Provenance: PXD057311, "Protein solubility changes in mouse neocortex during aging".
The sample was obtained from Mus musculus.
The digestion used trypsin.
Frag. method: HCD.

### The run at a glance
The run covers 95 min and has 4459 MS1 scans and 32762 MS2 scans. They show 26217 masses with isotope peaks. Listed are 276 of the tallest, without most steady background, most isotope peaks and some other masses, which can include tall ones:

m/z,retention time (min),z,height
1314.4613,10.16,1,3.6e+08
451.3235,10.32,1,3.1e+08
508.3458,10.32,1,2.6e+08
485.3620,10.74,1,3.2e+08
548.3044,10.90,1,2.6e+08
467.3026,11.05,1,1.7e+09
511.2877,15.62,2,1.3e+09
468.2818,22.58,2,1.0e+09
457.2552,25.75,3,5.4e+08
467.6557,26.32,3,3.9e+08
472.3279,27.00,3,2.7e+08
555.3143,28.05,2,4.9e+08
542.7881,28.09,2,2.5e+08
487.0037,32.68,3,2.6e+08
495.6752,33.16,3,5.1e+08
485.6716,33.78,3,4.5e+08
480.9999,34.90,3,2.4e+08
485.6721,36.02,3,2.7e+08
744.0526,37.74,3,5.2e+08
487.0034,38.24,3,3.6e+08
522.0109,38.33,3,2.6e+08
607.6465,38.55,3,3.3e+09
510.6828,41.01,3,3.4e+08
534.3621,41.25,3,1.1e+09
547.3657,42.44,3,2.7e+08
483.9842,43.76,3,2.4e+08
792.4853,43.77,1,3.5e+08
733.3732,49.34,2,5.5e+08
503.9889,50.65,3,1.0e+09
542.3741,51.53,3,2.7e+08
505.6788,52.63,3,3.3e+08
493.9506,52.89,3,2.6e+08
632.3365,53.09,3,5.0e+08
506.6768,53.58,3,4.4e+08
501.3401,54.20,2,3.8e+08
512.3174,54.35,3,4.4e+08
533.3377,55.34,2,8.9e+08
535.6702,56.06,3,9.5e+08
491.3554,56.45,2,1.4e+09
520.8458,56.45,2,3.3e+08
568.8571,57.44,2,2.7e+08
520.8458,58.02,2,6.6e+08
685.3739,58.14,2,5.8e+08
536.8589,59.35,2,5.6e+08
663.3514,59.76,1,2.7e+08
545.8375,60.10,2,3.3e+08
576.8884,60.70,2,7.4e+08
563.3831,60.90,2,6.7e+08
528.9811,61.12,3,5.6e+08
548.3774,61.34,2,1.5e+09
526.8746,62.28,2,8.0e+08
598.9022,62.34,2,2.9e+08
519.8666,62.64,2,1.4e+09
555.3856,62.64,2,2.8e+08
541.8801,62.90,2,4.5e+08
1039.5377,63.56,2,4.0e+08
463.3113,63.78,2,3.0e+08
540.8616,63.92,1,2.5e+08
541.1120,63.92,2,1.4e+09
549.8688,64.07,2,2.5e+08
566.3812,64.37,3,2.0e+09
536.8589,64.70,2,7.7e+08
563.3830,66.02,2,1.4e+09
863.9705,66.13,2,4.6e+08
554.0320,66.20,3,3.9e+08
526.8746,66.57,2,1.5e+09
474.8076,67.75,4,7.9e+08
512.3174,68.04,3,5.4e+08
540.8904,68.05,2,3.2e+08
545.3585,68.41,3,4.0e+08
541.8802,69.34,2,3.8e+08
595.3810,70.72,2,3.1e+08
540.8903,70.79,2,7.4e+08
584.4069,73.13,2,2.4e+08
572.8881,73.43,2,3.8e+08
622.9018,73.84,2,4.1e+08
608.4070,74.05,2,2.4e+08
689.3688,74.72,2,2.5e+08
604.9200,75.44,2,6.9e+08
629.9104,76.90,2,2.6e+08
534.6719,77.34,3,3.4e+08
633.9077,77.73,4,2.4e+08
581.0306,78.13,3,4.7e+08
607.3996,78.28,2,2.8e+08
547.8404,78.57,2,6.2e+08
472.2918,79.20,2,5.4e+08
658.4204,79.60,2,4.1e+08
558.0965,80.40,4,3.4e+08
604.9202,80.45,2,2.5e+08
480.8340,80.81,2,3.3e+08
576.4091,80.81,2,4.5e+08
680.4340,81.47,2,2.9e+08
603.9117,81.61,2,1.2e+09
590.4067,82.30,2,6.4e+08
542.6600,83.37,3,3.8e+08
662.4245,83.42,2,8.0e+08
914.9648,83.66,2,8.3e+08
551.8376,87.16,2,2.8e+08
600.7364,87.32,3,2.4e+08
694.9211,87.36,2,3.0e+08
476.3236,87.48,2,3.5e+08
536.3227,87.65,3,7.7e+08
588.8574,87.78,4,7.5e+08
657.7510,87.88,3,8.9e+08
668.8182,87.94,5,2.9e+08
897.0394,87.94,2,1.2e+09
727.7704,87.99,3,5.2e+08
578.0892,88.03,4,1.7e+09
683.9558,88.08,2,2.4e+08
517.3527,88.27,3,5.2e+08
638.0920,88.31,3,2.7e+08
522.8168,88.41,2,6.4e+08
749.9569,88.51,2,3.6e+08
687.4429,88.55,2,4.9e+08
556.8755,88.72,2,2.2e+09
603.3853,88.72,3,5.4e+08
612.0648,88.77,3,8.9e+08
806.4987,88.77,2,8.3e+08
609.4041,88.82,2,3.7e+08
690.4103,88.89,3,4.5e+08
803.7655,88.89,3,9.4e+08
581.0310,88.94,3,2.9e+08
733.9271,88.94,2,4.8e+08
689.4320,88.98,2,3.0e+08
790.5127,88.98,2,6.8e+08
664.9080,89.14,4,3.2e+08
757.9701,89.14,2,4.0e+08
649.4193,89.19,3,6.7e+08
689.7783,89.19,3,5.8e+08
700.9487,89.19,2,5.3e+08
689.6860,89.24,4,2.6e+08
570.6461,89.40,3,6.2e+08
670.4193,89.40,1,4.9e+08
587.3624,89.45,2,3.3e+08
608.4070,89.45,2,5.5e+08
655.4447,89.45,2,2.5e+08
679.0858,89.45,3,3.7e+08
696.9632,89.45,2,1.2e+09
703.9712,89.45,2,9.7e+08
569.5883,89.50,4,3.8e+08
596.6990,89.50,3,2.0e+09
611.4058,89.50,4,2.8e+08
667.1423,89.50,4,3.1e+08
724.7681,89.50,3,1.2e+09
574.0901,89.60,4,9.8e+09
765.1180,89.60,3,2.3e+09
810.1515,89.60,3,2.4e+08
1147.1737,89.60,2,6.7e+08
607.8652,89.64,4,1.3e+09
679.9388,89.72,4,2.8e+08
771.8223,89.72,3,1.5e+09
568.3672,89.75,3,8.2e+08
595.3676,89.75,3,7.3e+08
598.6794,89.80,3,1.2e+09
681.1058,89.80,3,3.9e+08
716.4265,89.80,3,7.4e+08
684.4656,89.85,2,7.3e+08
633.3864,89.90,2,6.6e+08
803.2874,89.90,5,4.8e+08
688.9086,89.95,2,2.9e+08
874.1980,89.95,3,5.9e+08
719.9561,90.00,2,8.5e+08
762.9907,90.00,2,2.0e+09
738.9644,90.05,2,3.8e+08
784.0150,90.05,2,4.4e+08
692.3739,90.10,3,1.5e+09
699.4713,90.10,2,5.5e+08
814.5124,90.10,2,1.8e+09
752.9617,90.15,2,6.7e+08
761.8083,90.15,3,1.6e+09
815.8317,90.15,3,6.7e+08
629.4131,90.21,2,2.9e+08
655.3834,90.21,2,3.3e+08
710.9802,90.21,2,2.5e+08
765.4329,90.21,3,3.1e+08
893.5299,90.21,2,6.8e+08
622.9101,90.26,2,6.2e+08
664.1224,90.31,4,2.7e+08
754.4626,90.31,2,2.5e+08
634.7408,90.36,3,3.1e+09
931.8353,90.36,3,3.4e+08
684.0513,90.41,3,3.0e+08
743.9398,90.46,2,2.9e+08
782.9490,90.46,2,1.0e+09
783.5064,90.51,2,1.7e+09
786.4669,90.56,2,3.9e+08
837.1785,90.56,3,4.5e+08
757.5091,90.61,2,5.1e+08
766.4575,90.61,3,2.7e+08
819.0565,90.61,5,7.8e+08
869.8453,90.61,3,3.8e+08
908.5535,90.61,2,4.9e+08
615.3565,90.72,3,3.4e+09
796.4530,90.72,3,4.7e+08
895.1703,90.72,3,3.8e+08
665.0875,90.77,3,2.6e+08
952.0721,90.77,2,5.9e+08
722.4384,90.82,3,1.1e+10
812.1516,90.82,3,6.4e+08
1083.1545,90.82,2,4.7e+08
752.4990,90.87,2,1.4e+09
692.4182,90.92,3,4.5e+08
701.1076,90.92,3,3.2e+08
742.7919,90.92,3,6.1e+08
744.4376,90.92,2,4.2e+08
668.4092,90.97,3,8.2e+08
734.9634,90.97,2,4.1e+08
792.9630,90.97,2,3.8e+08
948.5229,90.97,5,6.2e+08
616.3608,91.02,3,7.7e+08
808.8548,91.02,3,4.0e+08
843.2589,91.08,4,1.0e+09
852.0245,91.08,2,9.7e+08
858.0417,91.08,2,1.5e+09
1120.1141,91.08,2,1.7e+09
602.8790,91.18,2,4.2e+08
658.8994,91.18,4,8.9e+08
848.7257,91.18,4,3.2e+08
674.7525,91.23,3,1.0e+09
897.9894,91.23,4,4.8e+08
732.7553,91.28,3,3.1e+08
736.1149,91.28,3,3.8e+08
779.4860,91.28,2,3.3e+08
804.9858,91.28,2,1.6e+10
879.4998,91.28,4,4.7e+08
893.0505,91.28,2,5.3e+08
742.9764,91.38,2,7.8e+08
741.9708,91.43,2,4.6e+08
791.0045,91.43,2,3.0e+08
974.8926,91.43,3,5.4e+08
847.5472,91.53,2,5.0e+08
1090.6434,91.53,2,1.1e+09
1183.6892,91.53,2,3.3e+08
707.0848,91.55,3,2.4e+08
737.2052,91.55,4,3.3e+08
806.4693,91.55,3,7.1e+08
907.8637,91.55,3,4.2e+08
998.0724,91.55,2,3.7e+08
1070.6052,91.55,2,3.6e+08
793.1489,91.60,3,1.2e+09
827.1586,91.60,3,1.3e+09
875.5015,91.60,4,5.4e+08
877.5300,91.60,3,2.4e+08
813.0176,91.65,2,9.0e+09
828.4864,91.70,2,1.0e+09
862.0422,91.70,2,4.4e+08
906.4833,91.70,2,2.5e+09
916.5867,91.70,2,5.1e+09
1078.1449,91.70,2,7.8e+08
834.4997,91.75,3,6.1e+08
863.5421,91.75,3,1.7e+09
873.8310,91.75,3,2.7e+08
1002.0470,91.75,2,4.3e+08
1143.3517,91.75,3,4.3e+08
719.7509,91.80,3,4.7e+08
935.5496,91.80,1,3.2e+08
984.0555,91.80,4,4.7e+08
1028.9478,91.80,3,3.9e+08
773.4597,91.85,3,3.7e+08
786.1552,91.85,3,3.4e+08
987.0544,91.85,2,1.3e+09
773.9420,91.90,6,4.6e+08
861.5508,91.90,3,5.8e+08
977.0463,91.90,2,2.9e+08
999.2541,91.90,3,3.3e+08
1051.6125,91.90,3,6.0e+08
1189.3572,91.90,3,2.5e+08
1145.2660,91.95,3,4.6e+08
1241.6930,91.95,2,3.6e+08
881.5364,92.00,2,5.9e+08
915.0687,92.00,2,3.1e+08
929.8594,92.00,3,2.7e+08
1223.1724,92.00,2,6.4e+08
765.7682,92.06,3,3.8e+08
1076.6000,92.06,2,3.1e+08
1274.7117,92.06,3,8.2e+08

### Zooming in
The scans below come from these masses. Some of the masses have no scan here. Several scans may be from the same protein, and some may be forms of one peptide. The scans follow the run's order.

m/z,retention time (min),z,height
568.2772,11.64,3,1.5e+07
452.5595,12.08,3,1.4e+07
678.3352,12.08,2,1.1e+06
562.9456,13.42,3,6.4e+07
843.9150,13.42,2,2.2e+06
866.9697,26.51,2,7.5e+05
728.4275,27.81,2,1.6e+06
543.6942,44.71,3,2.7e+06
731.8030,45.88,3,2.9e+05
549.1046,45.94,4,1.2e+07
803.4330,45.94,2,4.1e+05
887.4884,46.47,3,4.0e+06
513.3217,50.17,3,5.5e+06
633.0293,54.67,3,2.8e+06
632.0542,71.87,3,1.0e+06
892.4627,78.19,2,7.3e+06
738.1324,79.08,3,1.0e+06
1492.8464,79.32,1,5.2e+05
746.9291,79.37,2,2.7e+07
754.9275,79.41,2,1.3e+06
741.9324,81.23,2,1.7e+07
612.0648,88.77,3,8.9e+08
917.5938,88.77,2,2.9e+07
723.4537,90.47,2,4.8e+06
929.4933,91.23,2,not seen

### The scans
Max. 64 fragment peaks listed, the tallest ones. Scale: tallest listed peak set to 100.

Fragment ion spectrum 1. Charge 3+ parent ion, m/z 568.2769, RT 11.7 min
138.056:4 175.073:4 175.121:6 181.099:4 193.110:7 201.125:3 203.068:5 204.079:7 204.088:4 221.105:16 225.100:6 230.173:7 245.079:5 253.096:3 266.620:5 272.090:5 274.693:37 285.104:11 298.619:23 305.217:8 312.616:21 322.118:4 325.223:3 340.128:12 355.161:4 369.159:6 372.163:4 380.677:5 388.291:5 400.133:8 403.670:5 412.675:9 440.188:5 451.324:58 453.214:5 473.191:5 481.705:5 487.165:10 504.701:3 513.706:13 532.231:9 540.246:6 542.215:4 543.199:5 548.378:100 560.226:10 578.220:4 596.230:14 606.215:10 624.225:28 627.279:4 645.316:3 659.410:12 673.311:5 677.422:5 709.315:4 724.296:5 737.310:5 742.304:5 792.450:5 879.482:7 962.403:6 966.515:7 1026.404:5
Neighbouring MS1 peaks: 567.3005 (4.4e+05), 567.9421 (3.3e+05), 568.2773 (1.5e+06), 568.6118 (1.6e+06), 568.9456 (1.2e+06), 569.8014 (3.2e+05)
Likeliest peptide: (+42.01)-MSRPYDSM(+15.99)EPK(+304.21)
Match confidence: 70%
Lower-ranked matches: (+42.01)-M(+15.99)SRPYDSMEPK(+304.21) [5%]; something else [25%]
Fragment ions under the best match: y1 +K(+304.21) 451.324 | y2 +P 548.378 | y2^2+ 274.693 | y3 +E 677.422 | b7^2+ 440.188 | b8 +M(+15.99) 1026.404 | b8^2+ 513.706 | b9^2+ +E 578.220 | y3-18 659.410 | b8-64 962.403 | b8-18^2+ 504.701 | cleaved tag 305.217

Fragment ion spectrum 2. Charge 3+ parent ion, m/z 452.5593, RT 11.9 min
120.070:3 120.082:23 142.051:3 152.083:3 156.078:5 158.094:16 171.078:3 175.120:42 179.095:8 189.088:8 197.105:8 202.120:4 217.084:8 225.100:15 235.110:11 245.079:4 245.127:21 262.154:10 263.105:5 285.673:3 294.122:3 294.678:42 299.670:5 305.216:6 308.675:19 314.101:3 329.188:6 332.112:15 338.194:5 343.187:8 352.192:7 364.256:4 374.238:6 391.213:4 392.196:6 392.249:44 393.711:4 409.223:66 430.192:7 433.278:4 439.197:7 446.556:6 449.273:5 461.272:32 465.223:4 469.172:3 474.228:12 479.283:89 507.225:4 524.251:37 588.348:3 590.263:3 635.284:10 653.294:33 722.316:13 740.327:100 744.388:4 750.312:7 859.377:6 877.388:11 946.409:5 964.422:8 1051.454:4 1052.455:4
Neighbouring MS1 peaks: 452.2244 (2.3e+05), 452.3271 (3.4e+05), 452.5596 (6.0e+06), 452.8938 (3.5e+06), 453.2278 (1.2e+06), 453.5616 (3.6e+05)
Likeliest peptide: (+304.21)-SSHSEDFSR
Match confidence: 99%
Fragment ions: y1 +R 175.120 | y2 +S 262.154 | y3 +F 409.223 | y4 +D 524.251 | y5 +E 653.294 | y6 +S 740.327 | y7 +H 877.388 | y7^2+ 439.197 | y8 +S 964.422 | b1 +(+304.21)-S 392.249 | b2 +S 479.283 | b3^2+ +H 308.675 | b4^2+ +S 352.192 | b6^2+ +ED 474.228 | y1-17 158.094 | y2-17 245.127 | y3-18 391.213 | y3-17 392.196 | y4-17 507.225 | y5-18 635.284 | y6-18 722.316 | y7-18 859.377 | y7-18^2+ 430.192 | y8-18 946.409 | b2-18 461.272 | b3-18^2+ 299.670 | b4-18^2+ 343.187 | b6-18^2+ 465.223 | a1 364.256 | a3 588.348 | prec-18^3+ 446.556 | int(SE-28) 189.088 | int(SH-28) 197.105 | int(SE) 217.084 | int(SH) 225.100 | int(FS) 235.110 | int(ED) 245.079 | int(DF) 263.105 | int(SED-18) 314.101 | int(SED) 332.112 | int(HSED) 469.172 | Imm-F 120.082 | cleaved tag 305.216

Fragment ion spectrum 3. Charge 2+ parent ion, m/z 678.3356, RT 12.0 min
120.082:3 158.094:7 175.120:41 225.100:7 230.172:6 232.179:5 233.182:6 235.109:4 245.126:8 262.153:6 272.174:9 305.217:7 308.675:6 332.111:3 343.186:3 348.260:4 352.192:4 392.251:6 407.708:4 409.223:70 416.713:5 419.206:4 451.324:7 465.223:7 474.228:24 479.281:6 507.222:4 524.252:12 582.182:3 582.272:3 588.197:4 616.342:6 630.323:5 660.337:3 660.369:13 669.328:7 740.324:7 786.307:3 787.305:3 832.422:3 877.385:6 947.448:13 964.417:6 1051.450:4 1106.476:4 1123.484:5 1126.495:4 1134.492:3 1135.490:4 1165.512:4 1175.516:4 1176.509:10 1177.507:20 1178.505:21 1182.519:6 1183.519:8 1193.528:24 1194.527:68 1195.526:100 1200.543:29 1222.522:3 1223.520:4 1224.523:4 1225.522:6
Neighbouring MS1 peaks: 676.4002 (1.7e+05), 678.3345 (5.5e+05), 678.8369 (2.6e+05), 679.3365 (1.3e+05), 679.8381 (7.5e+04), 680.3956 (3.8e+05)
The same neutral mass as scan 2, in a different charge state and at about the same time. Shared peaks include that scan's b6^2+, y1, y2, y3, y4, y6, y7 and y8.
Likeliest peptide: (+304.21)-SSHSEDFSR
Match confidence: 99%
Fragment ions: y1 +R 175.120 | y2 +S 262.153 | y3 +F 409.223 | y4 +D 524.252 | y6 +SE 740.324 | y7 +H 877.385 | y8 +S 964.417 | b1 +(+304.21)-S 392.251 | b2 +S 479.281 | b3 +H 616.342 | b4^2+ +S 352.192 | b5 +E 832.422 | b5^2+ 416.713 | b6 +D 947.448 | b6^2+ 474.228 | y1-17 158.094 | y2-17 245.126 | y4-17 507.222 | b4-18^2+ 343.186 | b5-18^2+ 407.708 | b6-18^2+ 465.223 | b8-18^2+ 582.272 | prec-18^2+ 669.328 | int(SED) 332.111 | Imm-F 120.082 | cleaved tag 305.217

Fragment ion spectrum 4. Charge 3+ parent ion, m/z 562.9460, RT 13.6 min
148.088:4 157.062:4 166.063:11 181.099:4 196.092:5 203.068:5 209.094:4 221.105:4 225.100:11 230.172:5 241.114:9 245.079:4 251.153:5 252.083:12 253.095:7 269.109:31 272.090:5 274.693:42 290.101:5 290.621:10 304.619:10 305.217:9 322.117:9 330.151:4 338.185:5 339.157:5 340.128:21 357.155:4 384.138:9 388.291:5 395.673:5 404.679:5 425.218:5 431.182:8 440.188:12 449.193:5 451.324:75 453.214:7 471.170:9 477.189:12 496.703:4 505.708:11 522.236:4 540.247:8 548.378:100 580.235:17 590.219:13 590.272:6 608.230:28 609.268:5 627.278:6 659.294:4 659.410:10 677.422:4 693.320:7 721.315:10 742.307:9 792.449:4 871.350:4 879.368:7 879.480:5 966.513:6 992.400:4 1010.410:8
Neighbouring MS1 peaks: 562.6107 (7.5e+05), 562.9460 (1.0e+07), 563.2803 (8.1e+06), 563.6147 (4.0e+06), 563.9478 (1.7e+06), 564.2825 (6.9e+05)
Likeliest peptide: (+42.01)-MSRPYDSMEPK(+304.21)
Match confidence: 90%
Fragment ions: y1 +K(+304.21) 451.324 | y2 +P 548.378 | y2^2+ 274.693 | y3 +E 677.422 | b5^2+ 339.157 | b7 +DS 879.368 | b7^2+ 440.188 | b8 +M 1010.410 | b8^2+ 505.708 | y3-18 659.410 | b5-18 659.294 | b5-18^2+ 330.151 | b7-18^2+ 431.182 | b8-18 992.400 | b8-18^2+ 496.703 | int(DS) 203.068 | cleaved tag 305.217

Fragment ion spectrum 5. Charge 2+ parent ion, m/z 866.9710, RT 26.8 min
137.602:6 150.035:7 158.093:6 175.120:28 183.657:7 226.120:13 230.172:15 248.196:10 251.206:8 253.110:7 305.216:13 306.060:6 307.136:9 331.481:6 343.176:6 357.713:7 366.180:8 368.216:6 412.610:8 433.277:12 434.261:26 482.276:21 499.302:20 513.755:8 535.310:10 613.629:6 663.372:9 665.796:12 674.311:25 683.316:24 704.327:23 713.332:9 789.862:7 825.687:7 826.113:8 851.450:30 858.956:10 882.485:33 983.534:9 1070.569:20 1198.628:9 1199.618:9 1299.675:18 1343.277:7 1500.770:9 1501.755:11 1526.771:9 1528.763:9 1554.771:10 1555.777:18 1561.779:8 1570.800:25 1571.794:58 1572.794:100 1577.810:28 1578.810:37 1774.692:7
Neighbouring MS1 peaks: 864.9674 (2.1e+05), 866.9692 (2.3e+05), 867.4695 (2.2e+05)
Likeliest peptide: (+304.21)-ETQSTPQSAPQVR
Match confidence: 99%
Fragment ions: y1 +R 175.120 | y4 +PQV 499.302 | y8 882.485 | y9 +T 983.534 | y10 +S 1070.569 | y11 +Q 1198.628 | y12 +T 1299.675 | b1 +(+304.21)-E 434.261 | b2 +T 535.310 | b3 +Q 663.372 | b5 +ST 851.450 | y1-17 158.093 | y4-17 482.276 | cleaved tag 305.216

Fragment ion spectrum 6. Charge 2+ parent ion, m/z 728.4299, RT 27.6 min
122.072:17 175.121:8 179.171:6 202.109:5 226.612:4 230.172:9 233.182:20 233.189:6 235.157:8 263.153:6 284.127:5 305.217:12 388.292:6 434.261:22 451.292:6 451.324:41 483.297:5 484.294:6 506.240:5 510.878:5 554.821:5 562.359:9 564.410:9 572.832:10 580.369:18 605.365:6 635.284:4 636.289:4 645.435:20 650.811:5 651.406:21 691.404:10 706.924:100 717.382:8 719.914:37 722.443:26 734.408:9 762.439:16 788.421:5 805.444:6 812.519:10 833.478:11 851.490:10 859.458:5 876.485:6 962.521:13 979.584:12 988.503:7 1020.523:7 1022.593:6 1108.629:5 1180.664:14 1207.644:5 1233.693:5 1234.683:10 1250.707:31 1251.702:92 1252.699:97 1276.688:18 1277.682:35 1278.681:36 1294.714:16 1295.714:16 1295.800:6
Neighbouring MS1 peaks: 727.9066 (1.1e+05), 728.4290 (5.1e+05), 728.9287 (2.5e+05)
Likeliest peptide: (+304.21)-TRENAEK(+304.21)
Match confidence: 95%
Fragment ions: y1 +K(+304.21) 451.324 | y2 +E 580.369 | y3 +A 651.406 | b2 +(+304.21)-TR 562.359 | b3 +E 691.404 | b4 +N 805.444 | b5 +A 876.485 | b4-17 788.421 | b5-17 859.458 | b6-17 988.503 | prec-17^2+ 719.914

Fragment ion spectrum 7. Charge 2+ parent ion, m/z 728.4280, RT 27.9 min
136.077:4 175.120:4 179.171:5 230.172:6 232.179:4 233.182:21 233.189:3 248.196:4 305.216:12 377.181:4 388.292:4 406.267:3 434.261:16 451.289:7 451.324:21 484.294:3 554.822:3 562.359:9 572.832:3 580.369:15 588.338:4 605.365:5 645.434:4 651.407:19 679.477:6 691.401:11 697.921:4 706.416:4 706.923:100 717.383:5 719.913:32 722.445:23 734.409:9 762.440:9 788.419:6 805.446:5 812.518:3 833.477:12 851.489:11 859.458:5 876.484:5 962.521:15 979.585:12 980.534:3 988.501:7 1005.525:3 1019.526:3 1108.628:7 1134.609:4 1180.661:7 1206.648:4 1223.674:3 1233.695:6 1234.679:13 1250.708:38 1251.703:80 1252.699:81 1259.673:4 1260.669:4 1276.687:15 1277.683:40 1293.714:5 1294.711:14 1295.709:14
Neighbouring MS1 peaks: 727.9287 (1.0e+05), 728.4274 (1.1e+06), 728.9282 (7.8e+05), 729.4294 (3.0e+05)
Same precursor as scan 6 and at about the same time. Recurring here: scan 6's b2, b3, b4, b5, y1, y2 and y3.
Likeliest peptide: (+304.21)-TRENAEK(+304.21)
Match confidence: 99%
Fragment ions: y1 +K(+304.21) 451.324 | y2 +E 580.369 | y3 +A 651.407 | b1 +(+304.21)-T 406.267 | b2 +R 562.359 | b3 +E 691.401 | b4 +N 805.446 | b5 +A 876.484 | b6 +E 1005.525 | b4-17 788.419 | b5-17 859.458 | b6-17 988.501 | prec-17^2+ 719.913 | cleaved tag 305.216

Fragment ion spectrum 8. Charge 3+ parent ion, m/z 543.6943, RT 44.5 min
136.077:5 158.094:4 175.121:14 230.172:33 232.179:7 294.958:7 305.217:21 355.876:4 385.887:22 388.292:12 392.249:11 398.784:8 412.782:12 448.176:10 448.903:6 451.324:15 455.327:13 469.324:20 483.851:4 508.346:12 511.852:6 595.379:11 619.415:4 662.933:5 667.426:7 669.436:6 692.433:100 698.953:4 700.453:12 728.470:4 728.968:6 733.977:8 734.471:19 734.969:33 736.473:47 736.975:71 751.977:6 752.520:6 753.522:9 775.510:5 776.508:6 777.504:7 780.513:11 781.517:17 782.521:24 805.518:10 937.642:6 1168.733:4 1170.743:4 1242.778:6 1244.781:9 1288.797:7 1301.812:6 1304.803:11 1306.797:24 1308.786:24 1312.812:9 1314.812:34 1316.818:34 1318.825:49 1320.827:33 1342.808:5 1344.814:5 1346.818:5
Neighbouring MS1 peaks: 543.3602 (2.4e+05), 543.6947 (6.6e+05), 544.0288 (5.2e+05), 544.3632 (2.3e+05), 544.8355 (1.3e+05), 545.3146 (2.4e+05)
Likeliest peptide: (+304.21)-SK(+304.21)LPSGK(+304.21)
Match confidence: 99%
Fragment ions: y1 +K(+304.21) 451.324 | y2 +G 508.346 | y3 +S 595.379 | y4 +P 692.433 | y5 +L 805.518 | y6^2+ +K(+304.21) 619.415 | b1 +(+304.21)-S 392.249 | b2^2+ +K(+304.21) 412.782 | b3 +L 937.642 | b3^2+ 469.324 | cleaved tag 305.217

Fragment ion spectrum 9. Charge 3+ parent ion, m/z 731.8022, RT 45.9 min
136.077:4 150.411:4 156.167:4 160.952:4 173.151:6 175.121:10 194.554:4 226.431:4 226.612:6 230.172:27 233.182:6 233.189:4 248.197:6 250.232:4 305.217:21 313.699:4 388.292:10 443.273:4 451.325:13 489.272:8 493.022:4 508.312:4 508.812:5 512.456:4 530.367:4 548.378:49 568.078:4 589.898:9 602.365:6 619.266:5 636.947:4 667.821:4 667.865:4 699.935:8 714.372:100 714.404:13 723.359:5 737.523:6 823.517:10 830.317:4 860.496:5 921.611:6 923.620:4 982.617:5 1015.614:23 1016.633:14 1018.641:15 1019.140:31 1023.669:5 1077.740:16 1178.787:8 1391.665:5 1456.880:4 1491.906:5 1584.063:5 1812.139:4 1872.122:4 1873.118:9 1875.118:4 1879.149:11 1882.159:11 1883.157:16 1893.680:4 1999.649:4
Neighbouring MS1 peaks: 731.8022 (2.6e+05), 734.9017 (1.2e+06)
Likeliest peptide: (+304.21)-K(+304.21)YDTPK(+304.21)PK(+304.21)
Match confidence: 98%
Fragment ions: y1 +K(+304.21) 451.325 | y2 +P 548.378 | y4 +PK(+304.21) 1077.740 | y5 +T 1178.787 | y5^2+ 589.898 | y7 +YD 1456.880 | b1 +(+304.21)-K(+304.21) 737.523 | b3 +YD 1015.614 | b3^2+ 508.312 | b6^2+ +TPK(+304.21) 823.517 | y2-18 530.367 | Imm-Y 136.077 | cleaved tag 305.217 | b3^2+ iso1 508.812

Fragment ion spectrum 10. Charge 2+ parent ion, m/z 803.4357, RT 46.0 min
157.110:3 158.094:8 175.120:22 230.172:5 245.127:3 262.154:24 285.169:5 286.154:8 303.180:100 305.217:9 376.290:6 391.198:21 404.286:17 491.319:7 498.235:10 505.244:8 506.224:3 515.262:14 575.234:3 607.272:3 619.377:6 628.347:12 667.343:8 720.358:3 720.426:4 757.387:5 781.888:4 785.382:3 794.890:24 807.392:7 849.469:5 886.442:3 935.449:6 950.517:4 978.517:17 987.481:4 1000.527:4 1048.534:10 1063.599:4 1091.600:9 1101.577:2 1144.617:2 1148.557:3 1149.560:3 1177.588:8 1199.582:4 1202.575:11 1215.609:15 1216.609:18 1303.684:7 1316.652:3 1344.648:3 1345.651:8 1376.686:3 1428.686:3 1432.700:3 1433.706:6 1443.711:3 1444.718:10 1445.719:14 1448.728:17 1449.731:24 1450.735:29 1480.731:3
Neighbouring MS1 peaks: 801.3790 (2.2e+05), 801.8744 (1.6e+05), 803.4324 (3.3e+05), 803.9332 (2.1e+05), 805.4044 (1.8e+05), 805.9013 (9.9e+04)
Likeliest peptide: (+304.21)-VSQTEEIPDQR
Match confidence: 90%
Fragment ions: y1 +R 175.120 | y2 +Q 303.180 | y4 +PD 515.262 | y5 +I 628.347 | y6 +E 757.387 | y7 +E 886.442 | y8 +T 987.481 | y10 +SQ 1202.575 | b1 +(+304.21)-V 404.286 | b2 +S 491.319 | b3 +Q 619.377 | b4 +T 720.426 | b5 +E 849.469 | b6 +E 978.517 | b7 +I 1091.600 | b9 +PD 1303.684 | y1-18 157.110 | y1-17 158.094 | y2-18 285.169 | y2-17 286.154 | y4-17 498.235 | a1 376.290 | a6 950.517 | a7 1063.599 | cleaved tag 305.217

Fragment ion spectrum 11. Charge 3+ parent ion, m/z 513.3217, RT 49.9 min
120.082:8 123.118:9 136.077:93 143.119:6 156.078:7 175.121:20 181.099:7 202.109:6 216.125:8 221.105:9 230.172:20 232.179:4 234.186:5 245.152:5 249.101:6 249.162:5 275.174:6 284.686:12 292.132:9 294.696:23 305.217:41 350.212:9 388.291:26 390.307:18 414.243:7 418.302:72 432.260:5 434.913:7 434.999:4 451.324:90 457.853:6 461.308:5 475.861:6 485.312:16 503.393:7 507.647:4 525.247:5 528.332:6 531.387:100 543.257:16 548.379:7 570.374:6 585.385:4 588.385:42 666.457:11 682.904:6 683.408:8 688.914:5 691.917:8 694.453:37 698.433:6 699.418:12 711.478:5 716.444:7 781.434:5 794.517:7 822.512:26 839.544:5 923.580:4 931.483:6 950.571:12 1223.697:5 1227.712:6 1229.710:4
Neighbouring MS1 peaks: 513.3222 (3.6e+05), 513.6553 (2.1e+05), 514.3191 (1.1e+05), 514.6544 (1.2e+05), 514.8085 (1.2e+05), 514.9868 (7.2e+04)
Likeliest peptide: (+304.21)-LLYQQHK(+304.21)
Match confidence: 99%
Fragment ions: y1 +K(+304.21) 451.324 | y2 +H 588.385 | y2^2+ 294.696 | y3 +Q 716.444 | b1 +(+304.21)-L 418.302 | b2 +L 531.387 | b3 +Y 694.453 | b4 +Q 822.512 | b5 +Q 950.571 | y2-18 570.374 | y3-18 698.433 | y3-17 699.418 | y3-17^2+ 350.212 | y4-17^2+ 414.243 | a1 390.307 | a2 503.393 | a3 666.457 | a4 794.517 | prec-17^3+ 507.647 | int(YQ) 292.132 | Imm-Y 136.077 | cleaved tag 305.217

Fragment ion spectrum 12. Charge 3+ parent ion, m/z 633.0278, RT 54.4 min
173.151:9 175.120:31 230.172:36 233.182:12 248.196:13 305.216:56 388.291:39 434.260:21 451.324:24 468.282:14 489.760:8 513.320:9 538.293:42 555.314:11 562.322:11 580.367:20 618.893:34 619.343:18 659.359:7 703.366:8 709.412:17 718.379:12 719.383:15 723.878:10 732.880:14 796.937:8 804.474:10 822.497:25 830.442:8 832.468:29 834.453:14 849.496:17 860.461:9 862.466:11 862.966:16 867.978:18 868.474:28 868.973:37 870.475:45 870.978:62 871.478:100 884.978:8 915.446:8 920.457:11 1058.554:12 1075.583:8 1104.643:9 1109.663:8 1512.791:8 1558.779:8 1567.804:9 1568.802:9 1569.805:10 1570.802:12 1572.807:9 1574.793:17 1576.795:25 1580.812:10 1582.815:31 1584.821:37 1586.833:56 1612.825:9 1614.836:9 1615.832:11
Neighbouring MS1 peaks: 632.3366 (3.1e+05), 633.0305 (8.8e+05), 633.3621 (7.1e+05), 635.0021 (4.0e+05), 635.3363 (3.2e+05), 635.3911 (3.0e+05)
Likeliest peptide: (+304.21)-EQERLDIEEK(+304.21)
Match confidence: 99%
Fragment ions: y1 +K(+304.21) 451.324 | y2 +E 580.367 | y3 +E 709.412 | y4 +I 822.497 | b1 +(+304.21)-E 434.260 | b2 +Q 562.322 | b6 1075.583 | b6^2+ 538.293 | b8^2+ +IE 659.359 | b9^2+ +E 723.878 | b4-17 830.442 | b6-17 1058.554 | cleaved tag 305.216

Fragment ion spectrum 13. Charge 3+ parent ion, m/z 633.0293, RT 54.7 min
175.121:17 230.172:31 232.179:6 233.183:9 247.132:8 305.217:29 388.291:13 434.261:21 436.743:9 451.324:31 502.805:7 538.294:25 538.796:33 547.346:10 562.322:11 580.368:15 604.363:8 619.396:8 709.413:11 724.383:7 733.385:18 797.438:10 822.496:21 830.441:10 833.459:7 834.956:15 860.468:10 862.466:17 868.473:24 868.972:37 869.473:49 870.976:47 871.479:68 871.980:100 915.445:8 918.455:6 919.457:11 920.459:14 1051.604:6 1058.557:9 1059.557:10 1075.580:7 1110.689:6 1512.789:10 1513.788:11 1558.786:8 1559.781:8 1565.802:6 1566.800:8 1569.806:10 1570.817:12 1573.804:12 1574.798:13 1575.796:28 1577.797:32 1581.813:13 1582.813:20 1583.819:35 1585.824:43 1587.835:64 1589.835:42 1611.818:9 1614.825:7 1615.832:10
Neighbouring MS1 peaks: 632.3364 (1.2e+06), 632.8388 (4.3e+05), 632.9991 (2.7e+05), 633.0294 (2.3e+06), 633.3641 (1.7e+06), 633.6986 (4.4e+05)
The same precursor as scan 12 and at about the same time. The peaks in common include scan 12's b1, b2, b6, b6^2+, y1, y2, y3 and y4.
Likeliest peptide: (+304.21)-EQERLDIEEK(+304.21)
Match confidence: 90%
Fragment ions: y1 +K(+304.21) 451.324 | y2 +E 580.368 | y3 +E 709.413 | y4 +I 822.496 | b1 +(+304.21)-E 434.261 | b2 +Q 562.322 | b6 1075.580 | b6^2+ 538.294 | b4-17 830.441 | b6-17 1058.557 | cleaved tag 305.217 | b6^2+ iso1 538.796 | b6-17 iso1 1059.557

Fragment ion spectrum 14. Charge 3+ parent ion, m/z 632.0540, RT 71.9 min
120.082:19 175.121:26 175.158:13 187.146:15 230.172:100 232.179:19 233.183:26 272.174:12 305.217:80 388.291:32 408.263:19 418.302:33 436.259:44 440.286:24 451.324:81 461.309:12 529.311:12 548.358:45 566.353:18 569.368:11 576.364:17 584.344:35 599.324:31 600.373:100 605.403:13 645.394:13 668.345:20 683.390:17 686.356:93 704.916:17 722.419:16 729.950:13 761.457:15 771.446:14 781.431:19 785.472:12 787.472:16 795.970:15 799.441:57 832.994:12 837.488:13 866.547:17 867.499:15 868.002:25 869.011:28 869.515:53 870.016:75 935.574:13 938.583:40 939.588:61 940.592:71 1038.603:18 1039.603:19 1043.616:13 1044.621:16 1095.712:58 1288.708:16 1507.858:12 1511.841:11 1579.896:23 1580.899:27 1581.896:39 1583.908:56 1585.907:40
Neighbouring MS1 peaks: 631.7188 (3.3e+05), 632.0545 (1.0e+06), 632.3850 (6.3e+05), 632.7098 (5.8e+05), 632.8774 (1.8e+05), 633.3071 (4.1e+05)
Likeliest peptide: (+304.21)-MYSIPK(+304.21)DK(+304.21)
Match confidence: 99%
Fragment ions: y1 +K(+304.21) 451.324 | y2 +D 566.353 | y4 +PK(+304.21) 1095.712 | y4^2+ 548.358 | y7^2+ +YSI 729.950 | b1 +(+304.21)-M 436.259 | b2 +Y 599.324 | b3 +S 686.356 | b4 +I 799.441 | b7^2+ +PK(+304.21)D 722.419 | b3-18 668.345 | b4-18 781.431 | a1 408.263 | a4 771.446 | int(PK(+304.21)D) 645.394 | cleaved tag 305.217

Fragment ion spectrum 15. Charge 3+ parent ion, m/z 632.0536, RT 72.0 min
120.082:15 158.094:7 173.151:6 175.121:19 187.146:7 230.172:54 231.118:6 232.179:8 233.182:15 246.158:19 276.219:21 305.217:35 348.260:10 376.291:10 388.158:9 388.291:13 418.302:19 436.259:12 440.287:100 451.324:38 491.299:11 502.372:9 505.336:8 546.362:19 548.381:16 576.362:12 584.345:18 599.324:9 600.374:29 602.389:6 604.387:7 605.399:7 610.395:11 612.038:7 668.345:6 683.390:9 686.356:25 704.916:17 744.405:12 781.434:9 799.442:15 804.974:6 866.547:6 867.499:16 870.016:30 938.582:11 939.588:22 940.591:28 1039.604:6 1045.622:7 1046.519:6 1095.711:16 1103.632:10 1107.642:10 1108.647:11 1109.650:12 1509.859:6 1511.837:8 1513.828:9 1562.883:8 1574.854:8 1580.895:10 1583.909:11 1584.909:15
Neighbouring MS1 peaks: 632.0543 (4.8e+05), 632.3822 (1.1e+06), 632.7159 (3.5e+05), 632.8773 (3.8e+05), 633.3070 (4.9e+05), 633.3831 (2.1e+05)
Same precursor as scan 14 and at about the same time. Recurring here: that scan's b1, b2, b3, b4, y1 and y4.
Likeliest peptide: (+304.21)-MYSIPK(+304.21)DK(+304.21)
Match confidence: 90%
Fragment ions: y1 +K(+304.21) 451.324 | y4 +PK(+304.21)D 1095.711 | b1 +(+304.21)-M 436.259 | b2 +Y 599.324 | b3 +S 686.356 | b4 +I 799.442 | b3-18 668.345 | b4-18 781.434 | cleaved tag 305.217

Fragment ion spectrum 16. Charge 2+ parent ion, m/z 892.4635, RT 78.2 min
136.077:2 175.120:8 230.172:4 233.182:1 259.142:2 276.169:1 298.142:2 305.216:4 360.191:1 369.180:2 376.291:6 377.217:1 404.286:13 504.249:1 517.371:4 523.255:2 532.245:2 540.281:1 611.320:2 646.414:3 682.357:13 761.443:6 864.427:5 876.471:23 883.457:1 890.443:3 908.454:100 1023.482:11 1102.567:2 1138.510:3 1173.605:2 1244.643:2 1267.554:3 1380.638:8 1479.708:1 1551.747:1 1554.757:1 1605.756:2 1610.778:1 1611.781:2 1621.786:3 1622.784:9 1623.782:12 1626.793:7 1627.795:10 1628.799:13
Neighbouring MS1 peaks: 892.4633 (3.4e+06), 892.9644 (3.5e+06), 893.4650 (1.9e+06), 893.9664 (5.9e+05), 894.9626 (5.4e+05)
Likeliest peptide: (+304.21)-VLEDDPEAAYTTR
Match confidence: 99%
Fragment ions: y1 +R 175.120 | y2 +T 276.169 | y3 +T 377.217 | y4 +Y 540.281 | y5 +A 611.320 | y6 +A 682.357 | y8 +PE 908.454 | y9 +D 1023.482 | y10 +D 1138.510 | y11 +E 1267.554 | y12 +L 1380.638 | b1 +(+304.21)-V 404.286 | b2 +L 517.371 | b3 +E 646.414 | b4 +D 761.443 | b5 +D 876.471 | b7 +PE 1102.567 | b8 +A 1173.605 | b9 +A 1244.643 | y2-17 259.142 | y3-17 360.191 | y4-17 523.255 | y8-18 890.443 | a1 376.291 | prec-18^2+ 883.457 | int(PEA) 298.142 | int(PEAA) 369.180 | int(PEAAY) 532.245 | Imm-Y 136.077 | cleaved tag 305.216

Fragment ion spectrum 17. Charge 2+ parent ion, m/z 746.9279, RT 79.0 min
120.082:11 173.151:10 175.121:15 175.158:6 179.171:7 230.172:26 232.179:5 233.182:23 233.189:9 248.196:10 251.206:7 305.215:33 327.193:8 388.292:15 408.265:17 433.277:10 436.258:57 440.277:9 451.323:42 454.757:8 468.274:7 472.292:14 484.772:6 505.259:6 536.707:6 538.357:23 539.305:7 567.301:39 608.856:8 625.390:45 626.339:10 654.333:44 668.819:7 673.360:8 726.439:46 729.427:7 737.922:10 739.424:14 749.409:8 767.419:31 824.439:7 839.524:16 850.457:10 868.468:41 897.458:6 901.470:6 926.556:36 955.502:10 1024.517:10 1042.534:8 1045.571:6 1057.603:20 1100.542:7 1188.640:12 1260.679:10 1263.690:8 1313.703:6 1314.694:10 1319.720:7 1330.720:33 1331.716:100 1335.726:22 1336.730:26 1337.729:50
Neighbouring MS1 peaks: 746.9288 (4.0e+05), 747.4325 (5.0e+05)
Likeliest peptide: (+304.21)-MMSLTSSK(+304.21)
Match confidence: 99%
Fragment ions: y1 +K(+304.21) 451.323 | y2 +S 538.357 | y3 +S 625.390 | y4 +T 726.439 | y5 +L 839.524 | y6 +S 926.556 | y7 +M 1057.603 | b1 +(+304.21)-M 436.258 | b2 +M 567.301 | b3 +S 654.333 | b4 +L 767.419 | b5 +T 868.468 | b6 +S 955.502 | b7 +S 1042.534 | b4-18 749.409 | b5-18 850.457 | b7-18 1024.517 | a1 408.265 | a2 539.305 | a3 626.339 | a4 739.424 | prec-18^2+ 737.922 | cleaved tag 305.215

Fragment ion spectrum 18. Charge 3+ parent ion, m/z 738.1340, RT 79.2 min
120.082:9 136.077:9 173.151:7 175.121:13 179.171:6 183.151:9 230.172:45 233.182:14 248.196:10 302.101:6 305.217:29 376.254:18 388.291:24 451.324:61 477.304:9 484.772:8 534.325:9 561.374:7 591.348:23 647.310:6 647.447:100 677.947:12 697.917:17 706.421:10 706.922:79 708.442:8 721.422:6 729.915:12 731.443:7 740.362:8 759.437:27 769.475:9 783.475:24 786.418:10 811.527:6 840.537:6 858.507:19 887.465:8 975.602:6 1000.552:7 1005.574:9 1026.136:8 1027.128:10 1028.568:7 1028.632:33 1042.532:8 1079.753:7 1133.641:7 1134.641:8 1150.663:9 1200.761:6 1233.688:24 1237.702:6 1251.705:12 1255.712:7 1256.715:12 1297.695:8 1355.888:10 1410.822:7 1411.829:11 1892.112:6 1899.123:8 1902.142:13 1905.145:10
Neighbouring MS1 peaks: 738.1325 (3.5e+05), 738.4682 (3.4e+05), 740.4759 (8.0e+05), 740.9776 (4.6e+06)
Likeliest peptide: (+304.21)-ATGGPAVFQK(+304.21)PVK(+304.21)
Match confidence: 99%
Fragment ions: y1 +K(+304.21) 451.324 | y3 +PV 647.447 | y4 +K(+304.21) 1079.753 | y6^2+ +FQ 677.947 | y9^2+ +PAV 811.527 | b1 +(+304.21)-A 376.254 | b2 +T 477.304 | b3 +G 534.325 | b4 +G 591.348 | b6 +PA 759.437 | b7 +V 858.507 | b8 +F 1005.574 | b9 +Q 1133.641 | b10^2+ +K(+304.21) 783.475 | a6 731.443 | int(FQK(+304.21)) 708.442 | int(PAVFQK(+304.21)) 975.602 | Imm-F 120.082 | cleaved tag 305.217 | b9 iso1 1134.641

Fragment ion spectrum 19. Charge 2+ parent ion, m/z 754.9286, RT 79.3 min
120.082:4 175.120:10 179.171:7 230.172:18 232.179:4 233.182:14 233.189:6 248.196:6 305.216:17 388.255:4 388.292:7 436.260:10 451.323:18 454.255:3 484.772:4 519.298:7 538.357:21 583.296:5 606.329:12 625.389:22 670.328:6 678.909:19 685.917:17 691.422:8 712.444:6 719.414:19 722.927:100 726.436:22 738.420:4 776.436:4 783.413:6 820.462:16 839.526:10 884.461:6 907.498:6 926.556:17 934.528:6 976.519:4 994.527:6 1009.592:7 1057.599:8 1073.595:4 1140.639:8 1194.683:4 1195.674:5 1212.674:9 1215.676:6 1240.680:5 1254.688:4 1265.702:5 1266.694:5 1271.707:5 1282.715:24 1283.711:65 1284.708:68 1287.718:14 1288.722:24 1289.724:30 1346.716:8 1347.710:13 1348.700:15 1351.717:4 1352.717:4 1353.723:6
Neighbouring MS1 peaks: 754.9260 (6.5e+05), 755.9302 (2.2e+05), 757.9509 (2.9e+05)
Relative to scan 17, the neutral mass is about 16.00 Da heavier. Recurring here: that scan's b1, y1, y2, y3, y4, y5 and y6. Shifted by that mass: that scan's b2 to 583.296, b3 to 670.328, b4 to 783.413, b5 to 884.461, y7 to 1073.595.
Likeliest peptide: (+304.21)-MM(+15.99)SLTSSK(+304.21)
Match confidence: 90%
Lower-ranked matches: (+304.21)-M(+15.99)MSLTSSK(+304.21) [10%]
Fragment ions under the best match: y1 +K(+304.21) 451.323 | y2 +S 538.357 | y3 +S 625.389 | y4 +T 726.436 | y5 +L 839.526 | y6 +S 926.556 | y7 +M(+15.99) 1073.595 | b1 +(+304.21)-M 436.260 | b2 +M(+15.99) 583.296 | b3 +S 670.328 | b4 +L 783.413 | b5 +T 884.461 | y7-64 1009.592 | b2-64 519.298 | b3-64 606.329 | b4-64 719.414 | b5-64 820.462 | b6-64 907.498 | b7-64 994.527 | prec-64^2+ 722.927 | cleaved tag 305.216

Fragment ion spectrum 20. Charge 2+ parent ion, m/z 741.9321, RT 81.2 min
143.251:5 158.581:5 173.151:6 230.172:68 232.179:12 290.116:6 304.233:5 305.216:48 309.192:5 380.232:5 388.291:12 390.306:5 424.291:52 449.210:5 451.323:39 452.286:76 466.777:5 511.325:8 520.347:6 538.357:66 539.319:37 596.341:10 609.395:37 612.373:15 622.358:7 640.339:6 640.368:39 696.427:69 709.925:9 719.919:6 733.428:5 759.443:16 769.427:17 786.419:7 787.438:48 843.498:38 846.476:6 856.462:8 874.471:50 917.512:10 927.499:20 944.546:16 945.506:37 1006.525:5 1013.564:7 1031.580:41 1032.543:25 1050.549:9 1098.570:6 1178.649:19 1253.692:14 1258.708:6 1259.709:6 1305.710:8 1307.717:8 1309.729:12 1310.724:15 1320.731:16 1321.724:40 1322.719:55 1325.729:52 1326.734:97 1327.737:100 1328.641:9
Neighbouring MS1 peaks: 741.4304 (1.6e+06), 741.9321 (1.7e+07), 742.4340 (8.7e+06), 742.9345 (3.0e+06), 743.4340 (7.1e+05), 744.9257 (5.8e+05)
Likeliest peptide: (+304.21)-FSTFSASK(+304.21)
Match confidence: 99%
Fragment ions: y1 +K(+304.21) 451.323 | y2 +S 538.357 | y3 +A 609.395 | y4 +S 696.427 | y5 +F 843.498 | y6 +T 944.546 | y7 +S 1031.580 | b1 +(+304.21)-F 452.286 | b2 +S 539.319 | b3 +T 640.368 | b4 +F 787.438 | b5 +S 874.471 | b6 +A 945.506 | b7 +S 1032.543 | y2-18 520.347 | y7-18 1013.564 | b3-18 622.358 | b4-18 769.427 | b5-18 856.462 | b6-18 927.499 | a1 424.291 | a2 511.325 | a3 612.373 | a4 759.443 | a5 846.476 | a6 917.512 | cleaved tag 305.216

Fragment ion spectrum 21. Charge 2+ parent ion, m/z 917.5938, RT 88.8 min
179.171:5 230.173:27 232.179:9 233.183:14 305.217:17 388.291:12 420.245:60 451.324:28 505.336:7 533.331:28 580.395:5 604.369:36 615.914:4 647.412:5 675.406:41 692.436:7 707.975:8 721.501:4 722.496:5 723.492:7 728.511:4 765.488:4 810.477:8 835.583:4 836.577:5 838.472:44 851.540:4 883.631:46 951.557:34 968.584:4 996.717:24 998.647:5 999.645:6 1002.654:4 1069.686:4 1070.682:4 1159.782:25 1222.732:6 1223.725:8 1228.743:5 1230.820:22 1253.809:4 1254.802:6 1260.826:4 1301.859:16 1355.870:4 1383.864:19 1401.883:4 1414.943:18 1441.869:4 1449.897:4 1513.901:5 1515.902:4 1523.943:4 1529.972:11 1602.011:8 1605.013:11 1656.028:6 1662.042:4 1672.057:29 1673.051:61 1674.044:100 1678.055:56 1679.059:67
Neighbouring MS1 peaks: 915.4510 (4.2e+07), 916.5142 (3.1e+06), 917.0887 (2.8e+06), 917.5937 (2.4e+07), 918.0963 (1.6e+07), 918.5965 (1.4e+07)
Likeliest peptide: (+304.21)-DIAAYIK(+304.21)K(+304.21)
Match confidence: 99%
Fragment ions: y1 +K(+304.21) 451.324 | y2 +K(+304.21) 883.631 | y3 +I 996.717 | y4 +Y 1159.782 | y4^2+ 580.395 | y5 +A 1230.820 | y5^2+ 615.914 | y6 +A 1301.859 | y7 +I 1414.943 | y7^2+ 707.975 | b1 +(+304.21)-D 420.245 | b2 +I 533.331 | b3 +A 604.369 | b4 +A 675.406 | b5 +Y 838.472 | b6 +I 951.557 | b7 +K(+304.21) 1383.864 | b7^2+ 692.436 | a2 505.336 | a4 647.412 | a5 810.477 | a7 1355.870 | cleaved tag 305.217

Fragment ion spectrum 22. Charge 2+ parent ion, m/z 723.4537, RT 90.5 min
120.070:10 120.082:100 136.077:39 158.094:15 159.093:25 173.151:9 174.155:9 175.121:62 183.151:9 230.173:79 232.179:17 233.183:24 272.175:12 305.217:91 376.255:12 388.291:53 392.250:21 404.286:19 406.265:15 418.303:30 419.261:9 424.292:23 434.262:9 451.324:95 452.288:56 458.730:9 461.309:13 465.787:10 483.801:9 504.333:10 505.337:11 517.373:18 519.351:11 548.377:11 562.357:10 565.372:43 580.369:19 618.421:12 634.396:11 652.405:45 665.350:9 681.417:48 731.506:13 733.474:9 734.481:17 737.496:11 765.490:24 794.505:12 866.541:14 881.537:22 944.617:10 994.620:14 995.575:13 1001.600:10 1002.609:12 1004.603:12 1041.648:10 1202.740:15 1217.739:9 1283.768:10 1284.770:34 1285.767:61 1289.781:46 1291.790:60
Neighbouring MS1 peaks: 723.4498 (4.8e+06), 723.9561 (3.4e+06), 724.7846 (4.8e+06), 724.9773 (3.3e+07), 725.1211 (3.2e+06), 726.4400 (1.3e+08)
Likeliest peptide: (+304.21)-FLSITEK(+304.21)
Match confidence: 99%
Fragment ions: y1 +K(+304.21) 451.324 | y2 +E 580.369 | y3 +T 681.417 | y4 +I 794.505 | y5 +S 881.537 | y6 +L 994.620 | b1 +(+304.21)-F 452.288 | b2 +L 565.372 | b3 +S 652.405 | b4 +I 765.490 | b5 +T 866.541 | b6 +E 995.575 | y2-18 562.357 | b3-18 634.396 | a1 424.292 | a4 737.496 | Imm-F 120.082 | cleaved tag 305.217

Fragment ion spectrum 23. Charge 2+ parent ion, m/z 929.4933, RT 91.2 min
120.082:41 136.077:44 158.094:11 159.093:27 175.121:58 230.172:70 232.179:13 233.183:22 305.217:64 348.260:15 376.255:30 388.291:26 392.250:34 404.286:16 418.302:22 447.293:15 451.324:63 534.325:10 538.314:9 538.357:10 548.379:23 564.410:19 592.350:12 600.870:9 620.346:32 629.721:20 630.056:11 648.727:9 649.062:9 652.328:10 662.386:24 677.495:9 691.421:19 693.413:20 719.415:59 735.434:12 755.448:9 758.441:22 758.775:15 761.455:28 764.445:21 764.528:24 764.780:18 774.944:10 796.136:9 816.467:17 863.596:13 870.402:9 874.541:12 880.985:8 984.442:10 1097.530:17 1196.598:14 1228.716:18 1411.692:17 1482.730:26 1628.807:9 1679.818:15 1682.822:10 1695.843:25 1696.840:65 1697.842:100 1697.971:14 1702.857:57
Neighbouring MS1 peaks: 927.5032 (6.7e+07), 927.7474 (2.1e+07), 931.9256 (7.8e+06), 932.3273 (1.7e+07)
Likeliest peptide: (+304.21)-AASQVLNSMWQYR
Match confidence: 99%
Fragment ions: y1 +R 175.121 | y4 +WQY 652.328 | y6 +SM 870.402 | y7 +N 984.442 | y8 +L 1097.530 | y9 +V 1196.598 | y11 +SQ 1411.692 | y12 +A 1482.730 | b1 +(+304.21)-A 376.255 | b2 +A 447.293 | b3 +S 534.325 | b4 +Q 662.386 | b5 +V 761.455 | b6 +L 874.541 | y1-17 158.094 | a1 348.260 | Imm-Y 136.077 | Imm-W 159.093 | cleaved tag 305.217

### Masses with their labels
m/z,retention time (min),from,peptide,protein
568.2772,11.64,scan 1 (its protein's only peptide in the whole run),(+42.01)-MSRPYDSM(+15.99)EPK(+304.21) (uncertain),"Drc3, if the peptide is right (rests on one peptide)"
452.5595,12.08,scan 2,(+304.21)-SSHSEDFSR,Rasal2
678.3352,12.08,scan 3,(+304.21)-SSHSEDFSR,Rasal2
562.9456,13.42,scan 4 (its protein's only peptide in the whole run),(+42.01)-MSRPYDSMEPK(+304.21),Drc3 (rests on one peptide)
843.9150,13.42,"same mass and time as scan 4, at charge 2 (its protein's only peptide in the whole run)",(+42.01)-MSRPYDSMEPK(+304.21),Drc3 (rests on one peptide)
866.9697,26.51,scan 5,(+304.21)-ETQSTPQSAPQVR,Rasal2
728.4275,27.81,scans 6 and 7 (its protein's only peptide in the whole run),(+304.21)-TRENAEK(+304.21),Crym (rests on one peptide)
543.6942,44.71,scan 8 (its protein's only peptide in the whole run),(+304.21)-SK(+304.21)LPSGK(+304.21),Dync1li2 (rests on one peptide)
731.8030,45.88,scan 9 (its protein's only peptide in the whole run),(+304.21)-K(+304.21)YDTPK(+304.21)PK(+304.21),Ssr2 (rests on one peptide)
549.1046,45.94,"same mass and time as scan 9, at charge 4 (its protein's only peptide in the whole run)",(+304.21)-K(+304.21)YDTPK(+304.21)PK(+304.21),Ssr2 (rests on one peptide)
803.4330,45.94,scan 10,(+304.21)-VSQTEEIPDQR,Camsap1
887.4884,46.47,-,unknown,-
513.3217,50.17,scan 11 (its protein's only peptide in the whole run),(+304.21)-LLYQQHK(+304.21),Epg5 (rests on one peptide)
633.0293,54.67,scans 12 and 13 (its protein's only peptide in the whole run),(+304.21)-EQERLDIEEK(+304.21),Kif3a (rests on one peptide)
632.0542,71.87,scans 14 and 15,(+304.21)-MYSIPK(+304.21)DK(+304.21),Huwe1
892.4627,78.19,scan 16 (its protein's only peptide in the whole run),(+304.21)-VLEDDPEAAYTTR,Epha4 (or a close relative) (rests on one peptide)
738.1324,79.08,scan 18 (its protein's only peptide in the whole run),(+304.21)-ATGGPAVFQK(+304.21)PVK(+304.21),Brsk2 (rests on one peptide)
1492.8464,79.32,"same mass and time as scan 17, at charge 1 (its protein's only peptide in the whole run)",(+304.21)-MMSLTSSK(+304.21),Htra1 (rests on one peptide)
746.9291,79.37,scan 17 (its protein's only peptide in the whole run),(+304.21)-MMSLTSSK(+304.21),Htra1 (rests on one peptide)
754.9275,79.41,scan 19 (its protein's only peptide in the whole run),(+304.21)-MM(+15.99)SLTSSK(+304.21) (site uncertain),Htra1 (rests on one peptide)
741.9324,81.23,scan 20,(+304.21)-FSTFSASK(+304.21),Camsap1
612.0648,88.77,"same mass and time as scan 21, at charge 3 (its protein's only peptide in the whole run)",(+304.21)-DIAAYIK(+304.21)K(+304.21),Dynll2 (rests on one peptide)
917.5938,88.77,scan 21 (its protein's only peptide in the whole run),(+304.21)-DIAAYIK(+304.21)K(+304.21),Dynll2 (rests on one peptide)
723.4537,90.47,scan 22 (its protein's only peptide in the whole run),(+304.21)-FLSITEK(+304.21),Plcb4 (rests on one peptide)
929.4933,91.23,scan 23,(+304.21)-AASQVLNSMWQYR,Ctnnd2

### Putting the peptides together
- Scans 2, 3 and 5: 2 peptides of RAS protein activator like 2 (Rasal2, E9PW37). These scans cover residues 898-910 and 985-993 of its 1286 residues.
- Scans 10 and 20: 2 peptides of Calmodulin-regulated spectrin-associated protein 1 (Camsap1, A2AHC3). These scans cover residues 171-178 and 430-440 of its 1581 residues.